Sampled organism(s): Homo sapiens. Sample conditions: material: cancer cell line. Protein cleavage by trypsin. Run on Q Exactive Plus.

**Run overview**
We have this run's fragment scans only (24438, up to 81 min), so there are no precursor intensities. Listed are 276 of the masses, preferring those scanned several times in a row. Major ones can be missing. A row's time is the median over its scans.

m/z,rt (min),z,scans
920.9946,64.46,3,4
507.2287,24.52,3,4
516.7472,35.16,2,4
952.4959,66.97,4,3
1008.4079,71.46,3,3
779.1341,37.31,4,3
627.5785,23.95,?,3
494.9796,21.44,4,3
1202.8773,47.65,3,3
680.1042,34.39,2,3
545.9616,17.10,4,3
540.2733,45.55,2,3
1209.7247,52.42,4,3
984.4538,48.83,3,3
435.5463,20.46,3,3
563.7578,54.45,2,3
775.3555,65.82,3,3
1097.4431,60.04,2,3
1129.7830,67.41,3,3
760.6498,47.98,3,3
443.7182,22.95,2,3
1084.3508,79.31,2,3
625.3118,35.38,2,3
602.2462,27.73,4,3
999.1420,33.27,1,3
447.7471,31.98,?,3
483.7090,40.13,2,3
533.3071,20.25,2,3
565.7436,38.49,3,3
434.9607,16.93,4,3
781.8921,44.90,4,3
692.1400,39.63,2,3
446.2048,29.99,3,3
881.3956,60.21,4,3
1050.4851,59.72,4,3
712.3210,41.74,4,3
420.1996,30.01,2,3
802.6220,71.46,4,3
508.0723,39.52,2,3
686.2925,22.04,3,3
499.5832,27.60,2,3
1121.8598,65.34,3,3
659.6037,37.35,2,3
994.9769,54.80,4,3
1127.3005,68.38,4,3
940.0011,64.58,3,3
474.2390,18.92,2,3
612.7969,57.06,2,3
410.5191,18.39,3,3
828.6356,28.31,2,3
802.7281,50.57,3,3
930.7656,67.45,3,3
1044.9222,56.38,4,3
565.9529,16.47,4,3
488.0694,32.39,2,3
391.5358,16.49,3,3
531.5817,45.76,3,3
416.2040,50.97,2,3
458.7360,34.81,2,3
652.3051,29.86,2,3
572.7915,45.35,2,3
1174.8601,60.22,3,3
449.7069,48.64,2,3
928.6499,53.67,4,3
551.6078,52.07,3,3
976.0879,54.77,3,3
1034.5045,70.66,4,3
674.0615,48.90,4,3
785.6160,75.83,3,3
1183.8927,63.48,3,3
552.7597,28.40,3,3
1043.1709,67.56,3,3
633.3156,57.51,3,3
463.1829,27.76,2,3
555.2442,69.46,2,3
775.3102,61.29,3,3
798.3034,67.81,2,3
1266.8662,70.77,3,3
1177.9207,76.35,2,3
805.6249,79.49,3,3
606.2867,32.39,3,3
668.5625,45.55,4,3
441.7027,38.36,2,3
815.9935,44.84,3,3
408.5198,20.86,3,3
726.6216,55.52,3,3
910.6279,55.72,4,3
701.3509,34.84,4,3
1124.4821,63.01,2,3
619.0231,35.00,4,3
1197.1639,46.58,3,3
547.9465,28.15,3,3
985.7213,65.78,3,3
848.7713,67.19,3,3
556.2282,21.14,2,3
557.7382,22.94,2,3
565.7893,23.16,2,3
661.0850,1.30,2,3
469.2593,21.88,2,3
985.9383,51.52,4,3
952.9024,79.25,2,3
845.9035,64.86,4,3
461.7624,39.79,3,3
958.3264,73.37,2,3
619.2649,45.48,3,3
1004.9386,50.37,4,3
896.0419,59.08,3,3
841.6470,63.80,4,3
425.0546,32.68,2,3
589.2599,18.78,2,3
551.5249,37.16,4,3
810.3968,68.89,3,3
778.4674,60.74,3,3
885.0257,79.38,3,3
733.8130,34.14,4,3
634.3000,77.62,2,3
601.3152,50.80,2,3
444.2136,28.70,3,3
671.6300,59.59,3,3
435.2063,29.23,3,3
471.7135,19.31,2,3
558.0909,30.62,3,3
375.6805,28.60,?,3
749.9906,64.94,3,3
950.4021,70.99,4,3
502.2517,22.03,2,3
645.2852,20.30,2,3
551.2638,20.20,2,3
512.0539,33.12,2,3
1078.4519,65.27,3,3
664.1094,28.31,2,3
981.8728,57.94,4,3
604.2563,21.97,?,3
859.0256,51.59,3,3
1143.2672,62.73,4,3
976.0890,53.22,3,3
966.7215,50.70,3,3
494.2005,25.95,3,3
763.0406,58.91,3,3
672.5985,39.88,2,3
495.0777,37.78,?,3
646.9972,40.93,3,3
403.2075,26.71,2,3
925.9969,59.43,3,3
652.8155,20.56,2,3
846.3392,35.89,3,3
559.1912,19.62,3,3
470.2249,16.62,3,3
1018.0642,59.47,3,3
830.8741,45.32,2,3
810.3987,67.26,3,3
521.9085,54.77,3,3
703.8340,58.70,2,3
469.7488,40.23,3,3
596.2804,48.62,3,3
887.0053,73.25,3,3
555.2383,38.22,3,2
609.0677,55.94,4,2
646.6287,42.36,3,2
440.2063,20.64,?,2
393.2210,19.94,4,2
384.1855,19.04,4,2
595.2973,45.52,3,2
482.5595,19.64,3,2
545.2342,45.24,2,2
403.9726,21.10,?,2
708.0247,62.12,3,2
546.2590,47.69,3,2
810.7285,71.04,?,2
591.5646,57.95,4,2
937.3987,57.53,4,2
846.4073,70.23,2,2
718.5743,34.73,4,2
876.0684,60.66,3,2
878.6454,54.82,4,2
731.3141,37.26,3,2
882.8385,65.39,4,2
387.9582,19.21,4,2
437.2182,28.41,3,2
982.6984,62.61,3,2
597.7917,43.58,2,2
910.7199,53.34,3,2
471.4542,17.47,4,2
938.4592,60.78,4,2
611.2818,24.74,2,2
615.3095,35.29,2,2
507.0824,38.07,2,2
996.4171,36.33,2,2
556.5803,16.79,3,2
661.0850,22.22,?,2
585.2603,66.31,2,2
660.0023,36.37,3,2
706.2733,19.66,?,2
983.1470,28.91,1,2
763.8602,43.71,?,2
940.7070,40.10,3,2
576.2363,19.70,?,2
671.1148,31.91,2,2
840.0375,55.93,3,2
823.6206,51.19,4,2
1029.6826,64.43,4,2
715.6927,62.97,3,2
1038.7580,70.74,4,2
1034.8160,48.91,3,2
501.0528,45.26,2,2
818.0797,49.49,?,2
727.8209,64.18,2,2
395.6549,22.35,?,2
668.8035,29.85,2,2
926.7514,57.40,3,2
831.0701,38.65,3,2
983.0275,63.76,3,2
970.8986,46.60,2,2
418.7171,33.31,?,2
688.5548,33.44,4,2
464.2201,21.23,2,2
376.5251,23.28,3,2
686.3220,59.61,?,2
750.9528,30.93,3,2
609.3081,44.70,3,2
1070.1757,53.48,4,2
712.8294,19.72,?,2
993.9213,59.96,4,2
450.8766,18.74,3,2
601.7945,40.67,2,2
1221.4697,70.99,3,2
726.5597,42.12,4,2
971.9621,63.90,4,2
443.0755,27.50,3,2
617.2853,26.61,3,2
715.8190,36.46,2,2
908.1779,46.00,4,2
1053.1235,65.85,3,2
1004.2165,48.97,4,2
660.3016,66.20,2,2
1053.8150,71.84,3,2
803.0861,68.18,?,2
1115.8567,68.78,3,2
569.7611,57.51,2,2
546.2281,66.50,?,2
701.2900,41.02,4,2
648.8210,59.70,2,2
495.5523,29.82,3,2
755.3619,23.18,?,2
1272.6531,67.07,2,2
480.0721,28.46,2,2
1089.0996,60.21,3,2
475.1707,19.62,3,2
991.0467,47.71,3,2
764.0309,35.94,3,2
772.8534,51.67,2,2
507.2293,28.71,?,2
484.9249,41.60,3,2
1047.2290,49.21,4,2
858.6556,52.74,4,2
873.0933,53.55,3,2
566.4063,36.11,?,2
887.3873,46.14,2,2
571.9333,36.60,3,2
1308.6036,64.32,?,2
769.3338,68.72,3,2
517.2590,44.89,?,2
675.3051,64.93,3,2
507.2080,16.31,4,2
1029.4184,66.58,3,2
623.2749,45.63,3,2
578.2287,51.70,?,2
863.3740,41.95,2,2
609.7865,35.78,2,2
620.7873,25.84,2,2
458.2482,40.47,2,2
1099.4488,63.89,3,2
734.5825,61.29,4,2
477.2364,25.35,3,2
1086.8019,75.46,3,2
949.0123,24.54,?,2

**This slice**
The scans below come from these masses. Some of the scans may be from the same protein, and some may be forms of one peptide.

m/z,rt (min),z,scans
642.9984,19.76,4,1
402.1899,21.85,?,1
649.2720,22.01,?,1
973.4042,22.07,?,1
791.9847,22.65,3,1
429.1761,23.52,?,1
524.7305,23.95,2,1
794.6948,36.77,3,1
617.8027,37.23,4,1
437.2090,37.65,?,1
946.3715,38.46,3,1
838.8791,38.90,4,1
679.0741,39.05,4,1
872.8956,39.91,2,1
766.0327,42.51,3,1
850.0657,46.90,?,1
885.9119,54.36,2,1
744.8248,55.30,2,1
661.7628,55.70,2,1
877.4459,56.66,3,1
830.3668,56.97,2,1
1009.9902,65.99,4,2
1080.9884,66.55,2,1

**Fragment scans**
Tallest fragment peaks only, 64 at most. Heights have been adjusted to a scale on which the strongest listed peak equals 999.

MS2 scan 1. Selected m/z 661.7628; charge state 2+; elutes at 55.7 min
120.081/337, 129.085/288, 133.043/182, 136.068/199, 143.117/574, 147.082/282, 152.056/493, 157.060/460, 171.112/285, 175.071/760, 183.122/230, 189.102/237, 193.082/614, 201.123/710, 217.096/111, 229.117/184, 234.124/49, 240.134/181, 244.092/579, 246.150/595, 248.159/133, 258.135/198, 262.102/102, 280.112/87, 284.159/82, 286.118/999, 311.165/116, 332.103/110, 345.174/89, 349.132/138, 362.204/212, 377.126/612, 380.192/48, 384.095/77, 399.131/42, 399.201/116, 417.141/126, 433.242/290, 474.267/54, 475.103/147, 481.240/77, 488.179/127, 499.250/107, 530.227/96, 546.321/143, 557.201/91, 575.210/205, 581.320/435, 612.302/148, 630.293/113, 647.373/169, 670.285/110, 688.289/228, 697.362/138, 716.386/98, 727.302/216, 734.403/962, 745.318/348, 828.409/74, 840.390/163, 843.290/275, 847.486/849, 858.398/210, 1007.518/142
Interpreted peaks:
m/z 193.082: y(2)
m/z 280.112: y(3)
m/z 171.112: b(2)
m/z 843.290: b(8)
m/z 175.071: y(2)-18
m/z 262.102: y(3)-18
m/z 349.132: y(4)-18
m/z 240.134: b(3)-98
m/z 499.250: b(6)-98
m/z 630.293: b(7)-98
m/z 745.318: b(8)-98
m/z 858.398: b(9)-98
m/z 143.117: a(2)
Ranked matches: {"GLS(ph)ASTMDLSSSS": 0.35, "GLSAS(ph)TMDLSSSS": 0.35, "GLSAST(ph)MDLSSSS": 0.25}
Protein: Kinesin light chain 4 (KLC4, Q9NSK0)

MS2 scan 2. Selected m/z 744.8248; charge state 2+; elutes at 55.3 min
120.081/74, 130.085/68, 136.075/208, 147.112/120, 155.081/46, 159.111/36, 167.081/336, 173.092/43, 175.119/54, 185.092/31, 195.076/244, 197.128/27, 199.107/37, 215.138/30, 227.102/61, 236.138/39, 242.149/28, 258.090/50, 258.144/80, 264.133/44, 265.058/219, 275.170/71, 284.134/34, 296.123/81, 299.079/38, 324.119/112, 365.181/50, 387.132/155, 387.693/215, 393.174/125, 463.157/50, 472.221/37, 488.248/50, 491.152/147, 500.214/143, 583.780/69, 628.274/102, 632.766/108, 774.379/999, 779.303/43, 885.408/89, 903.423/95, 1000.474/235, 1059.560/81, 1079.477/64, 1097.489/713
Interpreted peaks:
m/z 147.112: y(1)
m/z 275.170: y(2)
m/z 774.379: y(6)
m/z 387.693: y(6)^2+
m/z 903.423: y(7)
m/z 1000.474: y(8)
m/z 632.766: y(10)^2+
m/z 130.085: y(1)-17
m/z 258.144: y(2)-17
m/z 885.408: y(7)-18
m/z 583.780: y(10)-98^2+
m/z 488.248: b(5)-98
m/z 197.128: a(2)
m/z 387.132: internal EPC(cam)
m/z 491.152: internal PS(ph)PE
m/z 500.214: internal PC(cam)EI
m/z 628.274: internal PC(cam)EIQ
Ranked matches: {"(pyro)-QLPS(ph)PEPC(cam)EIQK": 0.99}
Protein: Deubiquitinase MYSM1 (MYSM1, Q5VVJ2)

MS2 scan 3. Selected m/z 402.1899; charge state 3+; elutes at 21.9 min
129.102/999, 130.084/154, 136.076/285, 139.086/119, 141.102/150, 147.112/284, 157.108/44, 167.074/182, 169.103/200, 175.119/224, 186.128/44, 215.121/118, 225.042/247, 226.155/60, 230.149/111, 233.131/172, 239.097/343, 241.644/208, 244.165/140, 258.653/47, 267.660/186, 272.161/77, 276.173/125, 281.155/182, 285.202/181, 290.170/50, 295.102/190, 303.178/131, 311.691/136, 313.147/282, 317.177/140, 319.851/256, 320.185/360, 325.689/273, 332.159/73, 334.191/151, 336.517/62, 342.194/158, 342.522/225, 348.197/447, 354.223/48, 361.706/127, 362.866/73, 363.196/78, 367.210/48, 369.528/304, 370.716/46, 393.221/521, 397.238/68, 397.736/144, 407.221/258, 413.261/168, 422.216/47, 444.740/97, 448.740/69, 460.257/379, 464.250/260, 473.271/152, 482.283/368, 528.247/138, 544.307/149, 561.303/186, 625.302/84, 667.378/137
Interpreted peaks:
m/z 147.112: y(1)
m/z 528.247: y(4)
m/z 625.302: y(5)
m/z 285.202: b(2)
m/z 413.261: b(3)
m/z 129.102: y(1)-18
m/z 130.084: y(1)-17
m/z 230.149: y(2)-64
m/z 464.250: y(4)-64
m/z 561.303: y(5)-64
m/z 482.283: b(4)-98
m/z 241.644: b(4)-98^2+
m/z 290.170: b(5)-98^2+
m/z 325.689: b(6)-98^2+
m/z 407.221: b(7)-98^2+
m/z 369.528: precursor-98^3+
m/z 332.159: internal PAY
m/z 136.076: imm(Y)
Ranked matches: {"RKQS(ph)PAYM(ox)K": 0.99}
Protein: Zinc finger protein Helios (IKZF2, Q9UKS7)

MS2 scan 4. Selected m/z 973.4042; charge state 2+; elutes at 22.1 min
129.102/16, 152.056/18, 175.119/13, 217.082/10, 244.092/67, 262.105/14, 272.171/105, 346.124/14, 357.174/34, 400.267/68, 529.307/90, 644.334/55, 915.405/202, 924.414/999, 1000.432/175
Interpreted peaks:
m/z 175.119: y(1)
m/z 272.171: y(2)
m/z 400.267: y(3)
m/z 529.307: y(4)
m/z 644.334: y(5)
m/z 262.105: b(3)
m/z 1000.432: y(9)-98
m/z 244.092: b(3)-18
m/z 357.174: b(4)-18
m/z 924.414: precursor-98^2+
m/z 217.082: internal SE
m/z 346.124: internal SEE
Ranked matches: {"SSSISEEKGDS(ph)DDEKPR": 0.80}
Protein: Apoptotic chromatin condensation inducer in the nucleus (ACIN1, Q9UKV3), if the peptide is right

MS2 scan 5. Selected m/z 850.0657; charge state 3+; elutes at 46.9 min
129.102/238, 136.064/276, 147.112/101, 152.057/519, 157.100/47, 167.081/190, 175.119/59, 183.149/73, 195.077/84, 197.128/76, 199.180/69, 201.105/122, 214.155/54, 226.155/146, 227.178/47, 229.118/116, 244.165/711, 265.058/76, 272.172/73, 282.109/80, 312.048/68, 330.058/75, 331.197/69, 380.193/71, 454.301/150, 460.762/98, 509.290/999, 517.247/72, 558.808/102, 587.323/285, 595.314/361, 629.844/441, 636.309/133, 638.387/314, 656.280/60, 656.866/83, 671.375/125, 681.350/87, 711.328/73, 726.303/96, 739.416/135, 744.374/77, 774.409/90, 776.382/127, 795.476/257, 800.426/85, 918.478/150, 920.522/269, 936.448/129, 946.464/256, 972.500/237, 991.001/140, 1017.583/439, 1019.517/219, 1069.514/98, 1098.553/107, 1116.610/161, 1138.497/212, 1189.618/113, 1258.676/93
Interpreted peaks:
m/z 147.112: y(1)
m/z 244.165: y(2)
m/z 331.197: y(3)
m/z 638.387: y(6)
m/z 920.522: y(9)
m/z 460.762: y(9)^2+
m/z 509.290: y(10)^2+
m/z 656.866: y(13)^2+
m/z 129.102: y(1)-18
m/z 226.155: y(2)-18
m/z 991.001: y(19)-98^2+
m/z 1019.517: y(20)-98^2+
m/z 282.109: b(3)-18
m/z 1138.497: b(11)-98
m/z 380.193: internal PPGQ
m/z 681.350: internal PLGPC(cam)R
Ranked matches: {"DSPLGPC(cam)RGES(ph)PPTPPGQPPISPK": 0.90}
Protein: Phosphatidylinositol 3,4,5-trisphosphate 5-phosphatase 1 (INPP5D, Q92835)

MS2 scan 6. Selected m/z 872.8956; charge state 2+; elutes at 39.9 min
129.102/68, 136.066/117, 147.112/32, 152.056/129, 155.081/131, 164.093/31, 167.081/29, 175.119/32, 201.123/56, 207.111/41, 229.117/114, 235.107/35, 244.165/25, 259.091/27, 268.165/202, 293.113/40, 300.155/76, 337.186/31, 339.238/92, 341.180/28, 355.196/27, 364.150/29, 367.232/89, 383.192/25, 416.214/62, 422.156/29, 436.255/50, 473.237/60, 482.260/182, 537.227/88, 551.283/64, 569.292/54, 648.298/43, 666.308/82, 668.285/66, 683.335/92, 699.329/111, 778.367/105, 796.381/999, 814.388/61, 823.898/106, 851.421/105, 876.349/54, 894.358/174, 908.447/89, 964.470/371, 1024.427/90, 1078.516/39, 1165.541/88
Interpreted peaks:
m/z 147.112: y(1)
m/z 894.358: y(7)
m/z 155.081: b(2)
m/z 268.165: b(3)
m/z 367.232: b(4)
m/z 482.260: b(5)
m/z 569.292: b(6)
m/z 683.335: b(7)
m/z 851.421: b(9)
m/z 129.102: y(1)-18
m/z 473.237: y(4)-98
m/z 699.329: y(6)-98
m/z 796.381: y(7)-98
m/z 876.349: y(7)-18
m/z 964.470: y(9)-98
m/z 1078.516: y(10)-98
m/z 1165.541: y(11)-98
m/z 551.283: b(6)-18
m/z 666.308: b(7)-17
m/z 339.238: a(4)
m/z 823.898: precursor-98^2+
Ranked matches: {"PGLVDSNPAPPES(ph)QEK": 0.99}
Protein: Cytochrome c oxidase copper chaperone (COX17, Q14061)

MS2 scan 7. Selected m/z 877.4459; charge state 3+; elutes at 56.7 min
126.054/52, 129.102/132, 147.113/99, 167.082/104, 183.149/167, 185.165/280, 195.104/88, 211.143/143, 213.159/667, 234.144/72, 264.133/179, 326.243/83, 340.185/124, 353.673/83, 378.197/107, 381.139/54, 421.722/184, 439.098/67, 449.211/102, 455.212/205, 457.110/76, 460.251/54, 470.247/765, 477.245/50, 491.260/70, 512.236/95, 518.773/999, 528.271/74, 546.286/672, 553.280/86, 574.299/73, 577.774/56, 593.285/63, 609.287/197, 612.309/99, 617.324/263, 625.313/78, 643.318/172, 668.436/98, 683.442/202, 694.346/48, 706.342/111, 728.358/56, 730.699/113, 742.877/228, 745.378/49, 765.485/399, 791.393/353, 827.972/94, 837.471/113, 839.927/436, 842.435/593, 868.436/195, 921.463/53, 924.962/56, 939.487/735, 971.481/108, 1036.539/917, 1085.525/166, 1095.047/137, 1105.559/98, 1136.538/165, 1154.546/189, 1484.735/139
Interpreted peaks:
m/z 147.113: y(1)
m/z 668.436: y(6)
m/z 765.485: y(7)
m/z 683.442: b(7)
m/z 842.435: b(16)^2+
m/z 129.102: y(1)-18
m/z 924.962: y(17)-98^2+
Ranked matches: {"KASLVALPEQTASEEET(ph)PPPLLTK isolated at M+1": 0.15, "KASLVALPEQ(deam)TASEEET(ph)PPPLLTK": 0.10, "SLSQHYGRRSVHIEVLC(cam)TLC(cam)SK": 0.05, "KASLVALPEQTAS(ph)EEETPPPLLTK isolated at M+1": 0.05}
Protein: Apoptotic chromatin condensation inducer in the nucleus (ACIN1, Q9UKV3), if the peptide is right

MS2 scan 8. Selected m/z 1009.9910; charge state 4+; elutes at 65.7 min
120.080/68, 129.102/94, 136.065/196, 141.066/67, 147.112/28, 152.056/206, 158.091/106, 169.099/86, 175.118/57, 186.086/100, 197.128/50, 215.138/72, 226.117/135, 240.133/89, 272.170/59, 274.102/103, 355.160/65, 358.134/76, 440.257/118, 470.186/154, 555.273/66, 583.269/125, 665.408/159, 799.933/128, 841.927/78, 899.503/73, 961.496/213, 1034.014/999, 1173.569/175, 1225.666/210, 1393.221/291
Interpreted peaks:
m/z 175.118: y(1)
m/z 272.170: y(2)
m/z 440.257: y(4)
m/z 665.408: y(6)
m/z 899.503: y(8)
m/z 186.086: b(2)
m/z 358.134: b(4)
m/z 1225.666: y(12)-98
m/z 799.933: y(15)-98^2+
m/z 1173.569: y(21)-98^2+
m/z 1393.221: y(25)-98^2+
m/z 158.091: a(2)
m/z 274.102: internal GDT
m/z 355.160: internal PQE
m/z 470.186: internal PQED
m/z 583.269: internal PQEDL
m/z 120.080: imm(F)
Ranked matches: {"NAGDTLPQEDLPLTKPEMFENPLYGS(ph)LSSFPKPAPR": 0.50, "NAGDTLPQEDLPLTKPEMFENPLYGSLS(ph)SFPKPAPR": 0.35}
Protein: Phosphatidylinositol 3,4,5-trisphosphate 5-phosphatase 1 (INPP5D, Q92835)

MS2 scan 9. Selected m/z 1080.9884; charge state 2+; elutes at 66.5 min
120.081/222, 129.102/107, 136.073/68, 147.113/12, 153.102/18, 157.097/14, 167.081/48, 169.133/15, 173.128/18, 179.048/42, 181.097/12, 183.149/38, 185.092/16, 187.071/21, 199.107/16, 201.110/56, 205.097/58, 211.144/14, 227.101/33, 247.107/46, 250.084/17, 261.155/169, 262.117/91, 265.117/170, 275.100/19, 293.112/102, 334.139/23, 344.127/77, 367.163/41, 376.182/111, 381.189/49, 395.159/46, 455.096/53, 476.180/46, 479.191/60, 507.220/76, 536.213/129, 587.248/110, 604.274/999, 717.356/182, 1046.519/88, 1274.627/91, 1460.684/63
Interpreted peaks:
m/z 147.113: y(1)
m/z 261.155: y(2)
m/z 376.182: y(3)
m/z 507.220: y(4)
m/z 604.274: y(5)
m/z 717.356: y(6)
m/z 1046.519: y(9)
m/z 1274.627: y(11)
m/z 1460.684: y(13)
m/z 293.112: b(2)
m/z 129.102: y(1)-18
m/z 587.248: y(5)-17
m/z 275.100: b(2)-18
m/z 479.191: b(4)-18
m/z 536.213: b(5)-18
m/z 265.117: a(2)
m/z 183.149: internal LP-28
m/z 187.071: internal GE
m/z 205.097: internal FG
m/z 211.144: internal LP
m/z 262.117: internal FGG
m/z 334.139: internal FGE
m/z 344.127: internal PMD
m/z 120.081: imm(F)
m/z 136.073: imm(Y)
Ranked matches: {"EYFGGFGEVESIELPMDNK": 0.99}
Protein: Heterogeneous nuclear ribonucleoprotein D0 (HNRNPD, Q14103)

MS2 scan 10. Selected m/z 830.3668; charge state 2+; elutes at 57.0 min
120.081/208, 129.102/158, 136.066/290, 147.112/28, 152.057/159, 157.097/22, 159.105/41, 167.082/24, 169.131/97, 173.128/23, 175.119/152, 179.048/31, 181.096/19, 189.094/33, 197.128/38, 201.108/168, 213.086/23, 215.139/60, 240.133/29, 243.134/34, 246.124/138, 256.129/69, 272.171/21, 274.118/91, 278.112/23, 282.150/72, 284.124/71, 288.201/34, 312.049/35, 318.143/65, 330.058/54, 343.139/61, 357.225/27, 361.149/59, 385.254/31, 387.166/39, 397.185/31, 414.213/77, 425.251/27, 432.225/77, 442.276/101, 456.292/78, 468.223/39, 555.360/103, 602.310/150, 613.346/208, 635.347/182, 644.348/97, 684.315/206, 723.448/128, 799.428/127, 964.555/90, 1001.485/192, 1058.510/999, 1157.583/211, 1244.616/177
Interpreted peaks:
m/z 175.119: y(1)
m/z 288.201: y(2)
m/z 385.254: y(3)
m/z 442.276: y(4)
m/z 555.360: y(5)
m/z 799.428: y(7)
m/z 1001.485: y(9)
m/z 1058.510: y(10)
m/z 1157.583: y(11)
m/z 1244.616: y(12)
m/z 425.251: y(4)-17
m/z 318.143: b(3)-98
m/z 129.102: internal VG-28
m/z 157.097: internal VG
m/z 215.139: internal EL-28
m/z 243.134: internal EL
m/z 120.081: imm(F)
Ranked matches: {"TS(ph)FSVGSDDELGPIR": 0.65, "T(ph)SFSVGSDDELGPIR": 0.30}
Protein: Rho GTPase-activating protein 35 (ARHGAP35, Q9NRY4)

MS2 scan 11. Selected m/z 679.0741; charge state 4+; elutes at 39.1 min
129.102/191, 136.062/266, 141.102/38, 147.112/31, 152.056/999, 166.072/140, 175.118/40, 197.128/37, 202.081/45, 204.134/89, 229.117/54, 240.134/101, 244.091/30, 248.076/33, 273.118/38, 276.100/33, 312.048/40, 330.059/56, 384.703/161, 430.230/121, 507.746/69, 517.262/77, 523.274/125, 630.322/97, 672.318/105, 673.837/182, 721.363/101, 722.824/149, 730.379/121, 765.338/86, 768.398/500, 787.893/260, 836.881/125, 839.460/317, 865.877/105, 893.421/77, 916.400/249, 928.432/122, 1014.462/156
Interpreted peaks:
m/z 147.112: y(1)
m/z 204.134: y(2)
m/z 430.230: y(4)
m/z 517.262: y(5)
m/z 839.460: y(8)
m/z 722.824: y(13)^2+
m/z 836.881: y(15)^2+
m/z 893.421: y(16)^2+
m/z 928.432: b(10)
m/z 129.102: y(1)-18
m/z 523.274: y(10)-98^2+
m/z 630.322: y(12)-98^2+
m/z 673.837: y(13)-98^2+
m/z 730.379: y(14)-98^2+
m/z 787.893: y(15)-98^2+
m/z 240.134: b(2)-18
m/z 244.091: internal GEG
Ranked matches: {"EKGPTTGEGALDLSDVHS(ph)PPKSPEGK": 0.90}
Protein: Centrosomal protein 43 (CEP43, O95684)

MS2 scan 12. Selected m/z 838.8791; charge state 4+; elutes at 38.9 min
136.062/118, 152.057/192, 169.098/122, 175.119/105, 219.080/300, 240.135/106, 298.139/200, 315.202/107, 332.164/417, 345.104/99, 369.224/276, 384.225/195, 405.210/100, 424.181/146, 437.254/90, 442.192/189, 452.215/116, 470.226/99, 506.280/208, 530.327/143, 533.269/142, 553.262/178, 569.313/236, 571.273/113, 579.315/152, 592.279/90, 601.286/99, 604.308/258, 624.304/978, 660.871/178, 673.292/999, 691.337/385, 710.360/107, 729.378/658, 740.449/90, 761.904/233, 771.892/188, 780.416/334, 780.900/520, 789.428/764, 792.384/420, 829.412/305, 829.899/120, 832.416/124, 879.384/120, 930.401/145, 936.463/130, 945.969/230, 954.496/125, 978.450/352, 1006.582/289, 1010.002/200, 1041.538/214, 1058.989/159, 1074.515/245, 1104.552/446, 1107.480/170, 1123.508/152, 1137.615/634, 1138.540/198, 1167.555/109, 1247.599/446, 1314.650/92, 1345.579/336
Interpreted peaks:
m/z 175.119: y(1)
m/z 405.210: y(3)
m/z 533.269: y(4)
m/z 604.308: y(5)
m/z 691.337: y(6)
m/z 792.384: y(7)
m/z 978.450: y(9)
m/z 1107.480: y(10)
m/z 954.496: b(9)
m/z 1041.538: b(10)
m/z 761.904: b(14)^2+
m/z 1058.989: b(19)^2+
m/z 1123.508: b(20)^2+
m/z 452.215: y(8)-18^2+
m/z 945.969: b(18)-98^2+
m/z 1010.002: b(19)-98^2+
m/z 1074.515: b(20)-98^2+
m/z 1167.555: b(22)-98^2+
Ranked matches: {"SDSIRPALNSPVERPS(ph)SDQEEGETSAQTER": 0.40, "SDSIRPALNSPVERPSS(ph)DQEEGETSAQTER": 0.40, "SDSIRPALNS(ph)PVERPSSDQEEGETSAQTER": 0.05}
Protein: E3 ubiquitin-protein ligase AMFR (AMFR, Q9UKV5)

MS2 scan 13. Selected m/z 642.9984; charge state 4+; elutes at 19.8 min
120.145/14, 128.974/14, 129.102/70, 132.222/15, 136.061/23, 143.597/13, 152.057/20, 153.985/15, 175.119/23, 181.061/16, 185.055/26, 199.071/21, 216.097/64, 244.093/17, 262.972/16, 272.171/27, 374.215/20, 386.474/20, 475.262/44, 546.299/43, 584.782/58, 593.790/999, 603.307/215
Interpreted peaks:
m/z 175.119: y(1)
m/z 374.215: y(3)
m/z 475.262: y(4)
m/z 546.299: y(5)
m/z 244.093: b(2)
m/z 603.307: y(11)-98^2+
m/z 216.097: a(2)
Ranked matches: {"NEEDEGHSNSS(ph)PRHS(ph)EAATAQR": 0.55, "NEEDEGHS(ph)NSSPRHS(ph)EAATAQR": 0.10, "NEEDEGHS(ph)NSS(ph)PRHSEAATAQR": 0.05, "NEEDEGHSNS(ph)SPRHS(ph)EAATAQR": 0.05}
Protein: Heterogeneous nuclear ribonucleoprotein D0 (HNRNPD, Q14103), if the peptide is right

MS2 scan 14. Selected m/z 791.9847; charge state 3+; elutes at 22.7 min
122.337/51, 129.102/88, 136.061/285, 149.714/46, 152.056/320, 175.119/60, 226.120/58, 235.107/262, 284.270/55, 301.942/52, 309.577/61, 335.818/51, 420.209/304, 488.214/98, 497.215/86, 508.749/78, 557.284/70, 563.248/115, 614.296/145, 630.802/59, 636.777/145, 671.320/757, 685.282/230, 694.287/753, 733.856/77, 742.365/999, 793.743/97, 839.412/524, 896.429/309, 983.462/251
Interpreted peaks:
m/z 175.119: y(1)
m/z 557.284: y(7)
m/z 614.296: y(8)
m/z 671.320: y(9)
m/z 742.365: y(10)
m/z 839.412: y(11)
m/z 420.209: y(11)^2+
m/z 896.429: y(12)
m/z 983.462: y(13)
m/z 226.120: internal GPA
Ranked matches: {"SGGGGGGNNNGGC(cam)C(cam)GGASGPAGGGGGGGPR": 0.90}
Protein: Protein FAM117B (FAM117B, Q6P1L5)

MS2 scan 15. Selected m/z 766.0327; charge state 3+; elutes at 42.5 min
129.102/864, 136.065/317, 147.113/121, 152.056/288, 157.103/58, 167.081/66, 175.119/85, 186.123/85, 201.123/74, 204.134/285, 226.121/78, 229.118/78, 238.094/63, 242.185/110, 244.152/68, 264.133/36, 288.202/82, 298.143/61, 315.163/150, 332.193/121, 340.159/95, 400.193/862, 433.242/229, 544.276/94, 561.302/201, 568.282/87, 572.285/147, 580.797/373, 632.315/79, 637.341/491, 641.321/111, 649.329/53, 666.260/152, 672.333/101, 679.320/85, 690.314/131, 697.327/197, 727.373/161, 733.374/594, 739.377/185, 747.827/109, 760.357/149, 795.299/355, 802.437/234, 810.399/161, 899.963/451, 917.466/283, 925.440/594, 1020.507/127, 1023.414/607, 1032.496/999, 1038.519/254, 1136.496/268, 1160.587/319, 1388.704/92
Interpreted peaks:
m/z 147.113: y(1)
m/z 204.134: y(2)
m/z 332.193: y(3)
m/z 433.242: y(4)
m/z 561.302: y(5)
m/z 802.437: y(7)
m/z 917.466: y(8)
m/z 1032.496: y(9)
m/z 1160.587: y(10)
m/z 580.797: y(10)^2+
m/z 637.341: y(11)^2+
m/z 1388.704: y(12)
m/z 899.963: y(16)^2+
m/z 666.260: b(6)
m/z 795.299: b(7)
m/z 1023.414: b(9)
m/z 1136.496: b(10)
m/z 690.314: b(12)^2+
m/z 747.827: b(13)^2+
m/z 129.102: y(1)-18
m/z 186.123: y(2)-18
m/z 315.163: y(3)-17
m/z 544.276: y(5)-17
m/z 672.333: y(6)-17
m/z 572.285: y(10)-17^2+
m/z 400.193: b(4)-98
m/z 568.282: b(6)-98
m/z 697.327: b(7)-98
m/z 925.440: b(9)-98
m/z 1038.519: b(10)-98
m/z 641.321: b(12)-98^2+
m/z 733.374: precursor-98^3+
m/z 760.357: precursor-17^3+
m/z 201.123: internal LD-28
m/z 229.118: internal LD
m/z 242.185: internal LK
Ranked matches: {"RSSS(ph)PAELDLKDDLQQTQGK": 0.75, "RS(ph)SSPAELDLKDDLQQTQGK": 0.10, "RSS(ph)SPAELDLKDDLQQTQGK": 0.10}
Protein: Ral GTPase-activating protein subunit alpha-2 (RALGAPA2, Q2PPJ7)

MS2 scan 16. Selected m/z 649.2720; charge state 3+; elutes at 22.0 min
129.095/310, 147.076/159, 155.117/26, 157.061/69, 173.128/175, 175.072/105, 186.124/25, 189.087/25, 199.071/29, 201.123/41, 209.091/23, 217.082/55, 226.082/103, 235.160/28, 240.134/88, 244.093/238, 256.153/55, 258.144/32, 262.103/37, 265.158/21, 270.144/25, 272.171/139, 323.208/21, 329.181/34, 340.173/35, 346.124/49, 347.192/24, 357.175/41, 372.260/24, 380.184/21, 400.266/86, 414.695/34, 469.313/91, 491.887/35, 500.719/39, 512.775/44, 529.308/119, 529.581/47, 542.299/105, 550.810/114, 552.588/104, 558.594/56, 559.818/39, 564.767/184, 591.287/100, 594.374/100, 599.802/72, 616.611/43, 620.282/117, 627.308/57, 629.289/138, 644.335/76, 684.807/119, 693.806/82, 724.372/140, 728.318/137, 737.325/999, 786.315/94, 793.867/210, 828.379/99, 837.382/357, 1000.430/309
Interpreted peaks:
m/z 272.171: y(2)
m/z 400.266: y(3)
m/z 529.308: y(4)
m/z 265.158: y(4)^2+
m/z 644.335: y(5)
m/z 380.184: y(6)^2+
m/z 786.315: y(13)^2+
m/z 175.072: b(2)
m/z 262.103: b(3)
m/z 256.153: y(4)-18^2+
m/z 627.308: y(5)-17
m/z 828.379: y(7)-98
m/z 414.695: y(7)-98^2+
m/z 1000.430: y(9)-98
m/z 500.719: y(9)-98^2+
m/z 564.767: y(10)-98^2+
m/z 629.289: y(11)-98^2+
m/z 693.806: y(12)-98^2+
m/z 737.325: y(13)-98^2+
m/z 793.867: y(14)-98^2+
m/z 837.382: y(15)-98^2+
m/z 157.061: b(2)-18
m/z 244.093: b(3)-18
m/z 357.175: b(4)-18
m/z 147.076: a(2)
m/z 616.611: precursor-98^3+
m/z 173.128: internal SI-28
m/z 186.124: internal KG
m/z 189.087: internal SE-28
m/z 199.071: internal SE-18
m/z 201.123: internal SI
m/z 217.082: internal SE
m/z 240.134: internal EK-18
m/z 258.144: internal EK
m/z 346.124: internal SEE
Ranked matches: {"SSSISEEKGDS(ph)DDEKPR": 0.99}
Protein: Apoptotic chromatin condensation inducer in the nucleus (ACIN1, Q9UKV3)

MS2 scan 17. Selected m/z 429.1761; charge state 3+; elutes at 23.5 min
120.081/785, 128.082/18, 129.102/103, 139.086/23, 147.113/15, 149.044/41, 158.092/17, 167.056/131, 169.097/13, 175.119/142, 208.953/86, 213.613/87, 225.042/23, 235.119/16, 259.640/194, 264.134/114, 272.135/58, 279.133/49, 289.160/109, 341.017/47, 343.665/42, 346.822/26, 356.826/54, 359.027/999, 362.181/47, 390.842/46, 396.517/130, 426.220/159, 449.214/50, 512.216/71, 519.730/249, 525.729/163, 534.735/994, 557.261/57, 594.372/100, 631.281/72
Interpreted peaks:
m/z 175.119: y(1)
m/z 289.160: y(2)
m/z 426.220: y(3)
m/z 213.613: y(3)^2+
m/z 557.261: y(4)
m/z 279.133: y(4)^2+
m/z 158.092: y(1)-17
m/z 272.135: y(2)-17
m/z 631.281: b(5)-98
m/z 396.517: precursor-98^3+
m/z 120.081: imm(F)
Ranked matches: {"FS(ph)REEMHNR": 0.99}
Protein: Raftlin (RFTN1, Q14699)

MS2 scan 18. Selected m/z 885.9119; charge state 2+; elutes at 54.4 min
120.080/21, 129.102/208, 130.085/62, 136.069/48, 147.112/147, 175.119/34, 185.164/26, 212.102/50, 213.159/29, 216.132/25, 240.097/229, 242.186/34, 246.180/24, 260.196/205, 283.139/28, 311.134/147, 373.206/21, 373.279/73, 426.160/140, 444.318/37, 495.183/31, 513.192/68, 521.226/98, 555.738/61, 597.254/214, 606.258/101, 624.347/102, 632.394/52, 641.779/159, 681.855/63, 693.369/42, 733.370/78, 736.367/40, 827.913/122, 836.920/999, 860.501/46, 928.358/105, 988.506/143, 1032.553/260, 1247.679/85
Interpreted peaks:
m/z 147.112: y(1)
m/z 260.196: y(2)
m/z 373.279: y(3)
m/z 444.318: y(4)
m/z 632.394: y(6)
m/z 860.501: y(8)
m/z 1032.553: y(10)
m/z 1247.679: y(12)
m/z 624.347: y(12)^2+
m/z 681.855: y(13)^2+
m/z 129.102: y(1)-18
m/z 130.085: y(1)-17
m/z 242.186: y(2)-18
m/z 240.097: b(3)-98
m/z 311.134: b(4)-98
m/z 426.160: b(5)-98
m/z 513.192: b(6)-98
m/z 928.358: b(10)-98
m/z 521.226: b(11)-98^2+
m/z 836.920: precursor-98^2+
m/z 216.132: internal SK
m/z 373.206: internal LSTA
Ranked matches: {"(ac)-AS(ph)GADSKGDDLSTAILK": 0.99}
Protein: Transitional endoplasmic reticulum ATPase (VCP, P55072)

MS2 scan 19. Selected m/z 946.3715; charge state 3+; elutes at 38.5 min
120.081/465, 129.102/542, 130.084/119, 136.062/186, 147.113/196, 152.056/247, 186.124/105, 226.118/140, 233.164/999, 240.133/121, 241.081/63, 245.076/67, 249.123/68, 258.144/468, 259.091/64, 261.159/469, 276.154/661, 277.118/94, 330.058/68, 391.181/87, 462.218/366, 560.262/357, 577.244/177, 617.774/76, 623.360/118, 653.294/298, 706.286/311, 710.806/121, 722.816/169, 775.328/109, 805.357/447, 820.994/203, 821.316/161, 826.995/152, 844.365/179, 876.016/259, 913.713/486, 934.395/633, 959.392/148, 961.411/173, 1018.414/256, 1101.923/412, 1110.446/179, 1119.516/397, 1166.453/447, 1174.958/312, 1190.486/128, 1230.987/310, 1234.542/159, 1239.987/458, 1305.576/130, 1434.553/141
Interpreted peaks:
m/z 147.113: y(1)
m/z 276.154: y(2)
m/z 391.181: y(3)
m/z 462.218: y(4)
m/z 577.244: y(5)
m/z 706.286: y(6)
m/z 805.357: y(7)
m/z 934.395: y(8)
m/z 1119.516: y(10)
m/z 560.262: y(10)^2+
m/z 1234.542: y(11)
m/z 617.774: y(11)^2+
m/z 1305.576: y(12)
m/z 653.294: y(12)^2+
m/z 710.806: y(13)^2+
m/z 775.328: y(14)^2+
m/z 961.411: y(17)^2+
m/z 261.159: b(2)
m/z 129.102: y(1)-18
m/z 130.084: y(1)-17
m/z 258.144: y(2)-18
m/z 1239.987: y(22)-98^2+
m/z 1190.486: b(10)-98
m/z 1434.553: b(12)-98
m/z 233.164: a(2)
m/z 913.713: precursor-98^3+
m/z 186.124: internal GK
m/z 241.081: internal EE-18
m/z 245.076: internal ED
m/z 249.123: internal FE-28
m/z 259.091: internal EE
m/z 277.118: internal FE
m/z 120.081: imm(F)
Ranked matches: {"LFEES(ph)DDKEDEDADGKEVEDADEK": 0.99}
Protein: 17S U2 SnRNP complex component HTATSF1 (HTATSF1, O43719)

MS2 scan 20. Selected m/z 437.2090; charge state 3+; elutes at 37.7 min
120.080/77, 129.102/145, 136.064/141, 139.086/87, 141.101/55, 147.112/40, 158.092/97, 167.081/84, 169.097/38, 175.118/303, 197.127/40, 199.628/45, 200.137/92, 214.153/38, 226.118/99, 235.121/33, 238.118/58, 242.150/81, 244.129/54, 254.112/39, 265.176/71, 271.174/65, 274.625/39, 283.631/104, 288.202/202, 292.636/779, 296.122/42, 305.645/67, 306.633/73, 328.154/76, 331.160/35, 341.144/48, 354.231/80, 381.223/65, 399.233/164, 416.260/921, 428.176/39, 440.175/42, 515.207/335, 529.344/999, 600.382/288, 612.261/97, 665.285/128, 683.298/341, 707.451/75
Interpreted peaks:
m/z 175.118: y(1)
m/z 288.202: y(2)
m/z 416.260: y(3)
m/z 529.344: y(4)
m/z 265.176: y(4)^2+
m/z 600.382: y(5)
m/z 244.129: b(2)
m/z 331.160: b(3)
m/z 158.092: y(1)-17
m/z 271.174: y(2)-17
m/z 399.233: y(3)-17
m/z 226.118: b(2)-18
m/z 428.176: b(4)-18
m/z 515.207: b(5)-98
m/z 612.261: b(6)-98
m/z 306.633: b(6)-98^2+
m/z 683.298: b(7)-98
m/z 141.101: internal PA-28
m/z 169.097: internal PA
m/z 214.153: internal IQ-28
m/z 242.150: internal IQ
Ranked matches: {"DKSDS(ph)PAIQLR": 0.95}
Protein: Paired amphipathic helix protein Sin3a (SIN3A, Q96ST3)

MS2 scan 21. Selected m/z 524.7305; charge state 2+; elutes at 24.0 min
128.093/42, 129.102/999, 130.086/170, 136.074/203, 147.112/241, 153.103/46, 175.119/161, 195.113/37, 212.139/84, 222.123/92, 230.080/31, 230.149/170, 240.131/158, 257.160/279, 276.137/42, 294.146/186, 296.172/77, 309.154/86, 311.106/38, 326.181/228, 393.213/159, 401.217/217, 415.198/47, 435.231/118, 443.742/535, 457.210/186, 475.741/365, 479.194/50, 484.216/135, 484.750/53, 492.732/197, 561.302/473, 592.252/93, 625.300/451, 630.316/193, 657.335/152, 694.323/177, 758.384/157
Against scan 3, the neutral mass is about 156.10 Da lighter. Shared peaks include scan 3's y(1) and y(5). Shifted by that mass: that scan's b(3) to 257.160 (b(2) here).
Interpreted peaks:
m/z 147.112: y(1)
m/z 294.146: y(2)
m/z 457.210: y(3)
m/z 625.300: y(5)
m/z 257.160: b(2)
m/z 592.252: b(5)
m/z 129.102: y(1)-18
m/z 130.086: y(1)-17
m/z 230.149: y(2)-64
m/z 276.137: y(2)-18
m/z 393.213: y(3)-64
m/z 561.302: y(5)-64
m/z 694.323: y(6)-98
m/z 240.131: b(2)-17
m/z 326.181: b(3)-98
m/z 657.335: b(6)-98
m/z 475.741: precursor-98^2+
m/z 492.732: precursor-64^2+
m/z 311.106: internal YM(ox)
m/z 479.194: internal PAYM(ox)
m/z 136.074: imm(Y)
Ranked matches: {"KQS(ph)PAYM(ox)K": 0.99}
Protein: Zinc finger protein Helios (IKZF2, Q9UKS7)

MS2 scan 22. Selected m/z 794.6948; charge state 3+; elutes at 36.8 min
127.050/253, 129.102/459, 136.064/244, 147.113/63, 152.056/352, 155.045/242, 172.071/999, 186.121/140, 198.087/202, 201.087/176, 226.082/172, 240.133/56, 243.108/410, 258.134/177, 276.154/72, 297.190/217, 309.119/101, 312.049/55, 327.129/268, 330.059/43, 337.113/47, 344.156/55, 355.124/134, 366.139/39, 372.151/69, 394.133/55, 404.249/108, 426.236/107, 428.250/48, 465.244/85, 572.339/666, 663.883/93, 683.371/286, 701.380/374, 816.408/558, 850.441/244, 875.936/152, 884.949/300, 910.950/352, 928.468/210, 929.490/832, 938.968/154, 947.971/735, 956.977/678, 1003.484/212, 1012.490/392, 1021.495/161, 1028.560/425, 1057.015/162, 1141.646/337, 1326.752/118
Interpreted peaks:
m/z 147.113: y(1)
m/z 276.154: y(2)
m/z 404.249: y(3)
m/z 572.339: y(5)
m/z 701.380: y(6)
m/z 816.408: y(7)
m/z 929.490: y(8)
m/z 465.244: y(8)^2+
m/z 1028.560: y(9)
m/z 1141.646: y(10)
m/z 1326.752: y(12)
m/z 663.883: y(12)^2+
m/z 850.441: y(15)^2+
m/z 172.071: b(2)
m/z 243.108: b(3)
m/z 372.151: b(4)
m/z 129.102: y(1)-18
m/z 683.371: y(6)-18
m/z 884.949: y(16)-98^2+
m/z 928.468: y(17)-98^2+
m/z 956.977: y(18)-98^2+
m/z 1021.495: y(19)-98^2+
m/z 1057.015: y(20)-98^2+
m/z 155.045: b(2)-17
m/z 226.082: b(3)-17
m/z 355.124: b(4)-17
m/z 344.156: a(4)
m/z 201.087: internal AE
m/z 297.190: internal PAK
m/z 426.236: internal EPAK
m/z 428.250: internal EGKL
Ranked matches: {"GNAEGSS(ph)DEEGKLVIDEPAKEK": 0.90, "GNAEGS(ph)SDEEGKLVIDEPAKEK": 0.10}
Protein: Hepatoma-derived growth factor (HDGF, P51858)

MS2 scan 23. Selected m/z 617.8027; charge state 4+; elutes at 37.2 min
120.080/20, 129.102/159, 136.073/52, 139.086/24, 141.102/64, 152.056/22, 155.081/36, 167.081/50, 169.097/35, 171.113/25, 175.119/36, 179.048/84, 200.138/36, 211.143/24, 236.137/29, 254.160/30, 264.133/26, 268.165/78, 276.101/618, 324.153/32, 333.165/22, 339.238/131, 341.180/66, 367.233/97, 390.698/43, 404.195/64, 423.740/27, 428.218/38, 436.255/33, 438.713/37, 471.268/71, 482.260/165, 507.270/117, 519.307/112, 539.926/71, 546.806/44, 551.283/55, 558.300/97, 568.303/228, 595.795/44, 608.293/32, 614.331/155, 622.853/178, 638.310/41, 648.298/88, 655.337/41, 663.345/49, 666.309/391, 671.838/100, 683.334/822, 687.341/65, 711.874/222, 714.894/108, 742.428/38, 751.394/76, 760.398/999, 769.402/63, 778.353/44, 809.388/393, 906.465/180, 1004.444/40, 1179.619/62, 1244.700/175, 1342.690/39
Relative to scan 6, this peptide measures about 723.41 Da heavier. Recurring here: scan 6's b(2), b(3), b(4), b(5) and b(7).
Interpreted peaks:
m/z 179.048: y(1)
m/z 276.101: y(2)
m/z 404.195: y(3)
m/z 614.331: y(5)
m/z 742.428: y(6)
m/z 809.388: y(13)^2+
m/z 539.926: y(13)^3+
m/z 155.081: b(2)
m/z 268.165: b(3)
m/z 367.233: b(4)
m/z 482.260: b(5)
m/z 683.334: b(7)
m/z 663.345: y(11)-98^2+
m/z 711.874: y(12)-98^2+
m/z 760.398: y(13)-98^2+
m/z 551.283: b(6)-18
m/z 666.309: b(7)-17
m/z 339.238: a(4)
m/z 655.337: a(7)
m/z 141.102: internal PA-28
m/z 169.097: internal PA
m/z 171.113: internal GL
m/z 211.143: internal PL
m/z 324.153: internal PPE
Ranked matches: {"PGLVDSNPAPPES(ph)QEKKPLKPC(cam)": 0.99}
Protein: Cytochrome c oxidase copper chaperone (COX17, Q14061)

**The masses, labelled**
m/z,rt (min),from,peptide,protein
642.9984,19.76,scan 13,NEEDEGHSNSS(ph)PRHS(ph)EAATAQR (uncertain),"HNRNPD, if the peptide is right"
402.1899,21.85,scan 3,RKQS(ph)PAYM(ox)K,IKZF2
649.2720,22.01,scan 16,SSSISEEKGDS(ph)DDEKPR,ACIN1
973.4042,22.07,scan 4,SSSISEEKGDS(ph)DDEKPR (uncertain),"ACIN1, if the peptide is right"
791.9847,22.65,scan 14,SGGGGGGNNNGGC(cam)C(cam)GGASGPAGGGGGGGPR,FAM117B
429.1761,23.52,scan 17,FS(ph)REEMHNR,RFTN1
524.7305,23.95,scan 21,KQS(ph)PAYM(ox)K,IKZF2
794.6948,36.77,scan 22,GNAEGSS(ph)DEEGKLVIDEPAKEK (site uncertain),HDGF
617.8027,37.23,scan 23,PGLVDSNPAPPES(ph)QEKKPLKPC(cam),COX17
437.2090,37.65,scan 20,DKSDS(ph)PAIQLR,SIN3A
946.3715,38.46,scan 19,LFEES(ph)DDKEDEDADGKEVEDADEK,HTATSF1
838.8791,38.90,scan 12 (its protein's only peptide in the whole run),SDSIRPALNSPVERPS(ph)SDQEEGETSAQTER (site uncertain),AMFR (rests on one peptide)
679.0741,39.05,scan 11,EKGPTTGEGALDLSDVHS(ph)PPKSPEGK,CEP43
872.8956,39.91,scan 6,PGLVDSNPAPPES(ph)QEK,COX17
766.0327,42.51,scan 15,RSSS(ph)PAELDLKDDLQQTQGK (site uncertain),RALGAPA2
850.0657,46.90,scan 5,DSPLGPC(cam)RGES(ph)PPTPPGQPPISPK,INPP5D
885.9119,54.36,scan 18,(ac)-AS(ph)GADSKGDDLSTAILK,VCP
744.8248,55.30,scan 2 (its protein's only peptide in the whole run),(pyro)-QLPS(ph)PEPC(cam)EIQK,MYSM1 (rests on one peptide)
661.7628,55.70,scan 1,GLS(ph)ASTMDLSSSS (site uncertain),KLC4
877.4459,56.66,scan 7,KASLVALPEQTASEEET(ph)PPPLLTK isolated at M+1 (only a guess),"ACIN1, if the peptide is right"
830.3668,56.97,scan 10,TS(ph)FSVGSDDELGPIR (site uncertain),ARHGAP35
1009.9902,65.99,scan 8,NAGDTLPQEDLPLTKPEMFENPLYGS(ph)LSSFPKPAPR (site uncertain),INPP5D
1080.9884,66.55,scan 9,EYFGGFGEVESIELPMDNK,HNRNPD

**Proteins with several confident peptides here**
- Scans 3 and 21: 2 peptides of Zinc finger protein Helios (IKZF2, Q9UKS7). These scans cover residues 430-438 of its 526 residues.
- Scans 5 and 8: 2 peptides of Phosphatidylinositol 3,4,5-trisphosphate 5-phosphatase 1 (INPP5D, Q92835). These scans cover residues 950-973 and 999-1034 of its 1189 residues.
- Scans 6 and 23: 2 peptides of Cytochrome c oxidase copper chaperone (COX17, Q14061). These scans cover residues 2-23 of its 63 residues.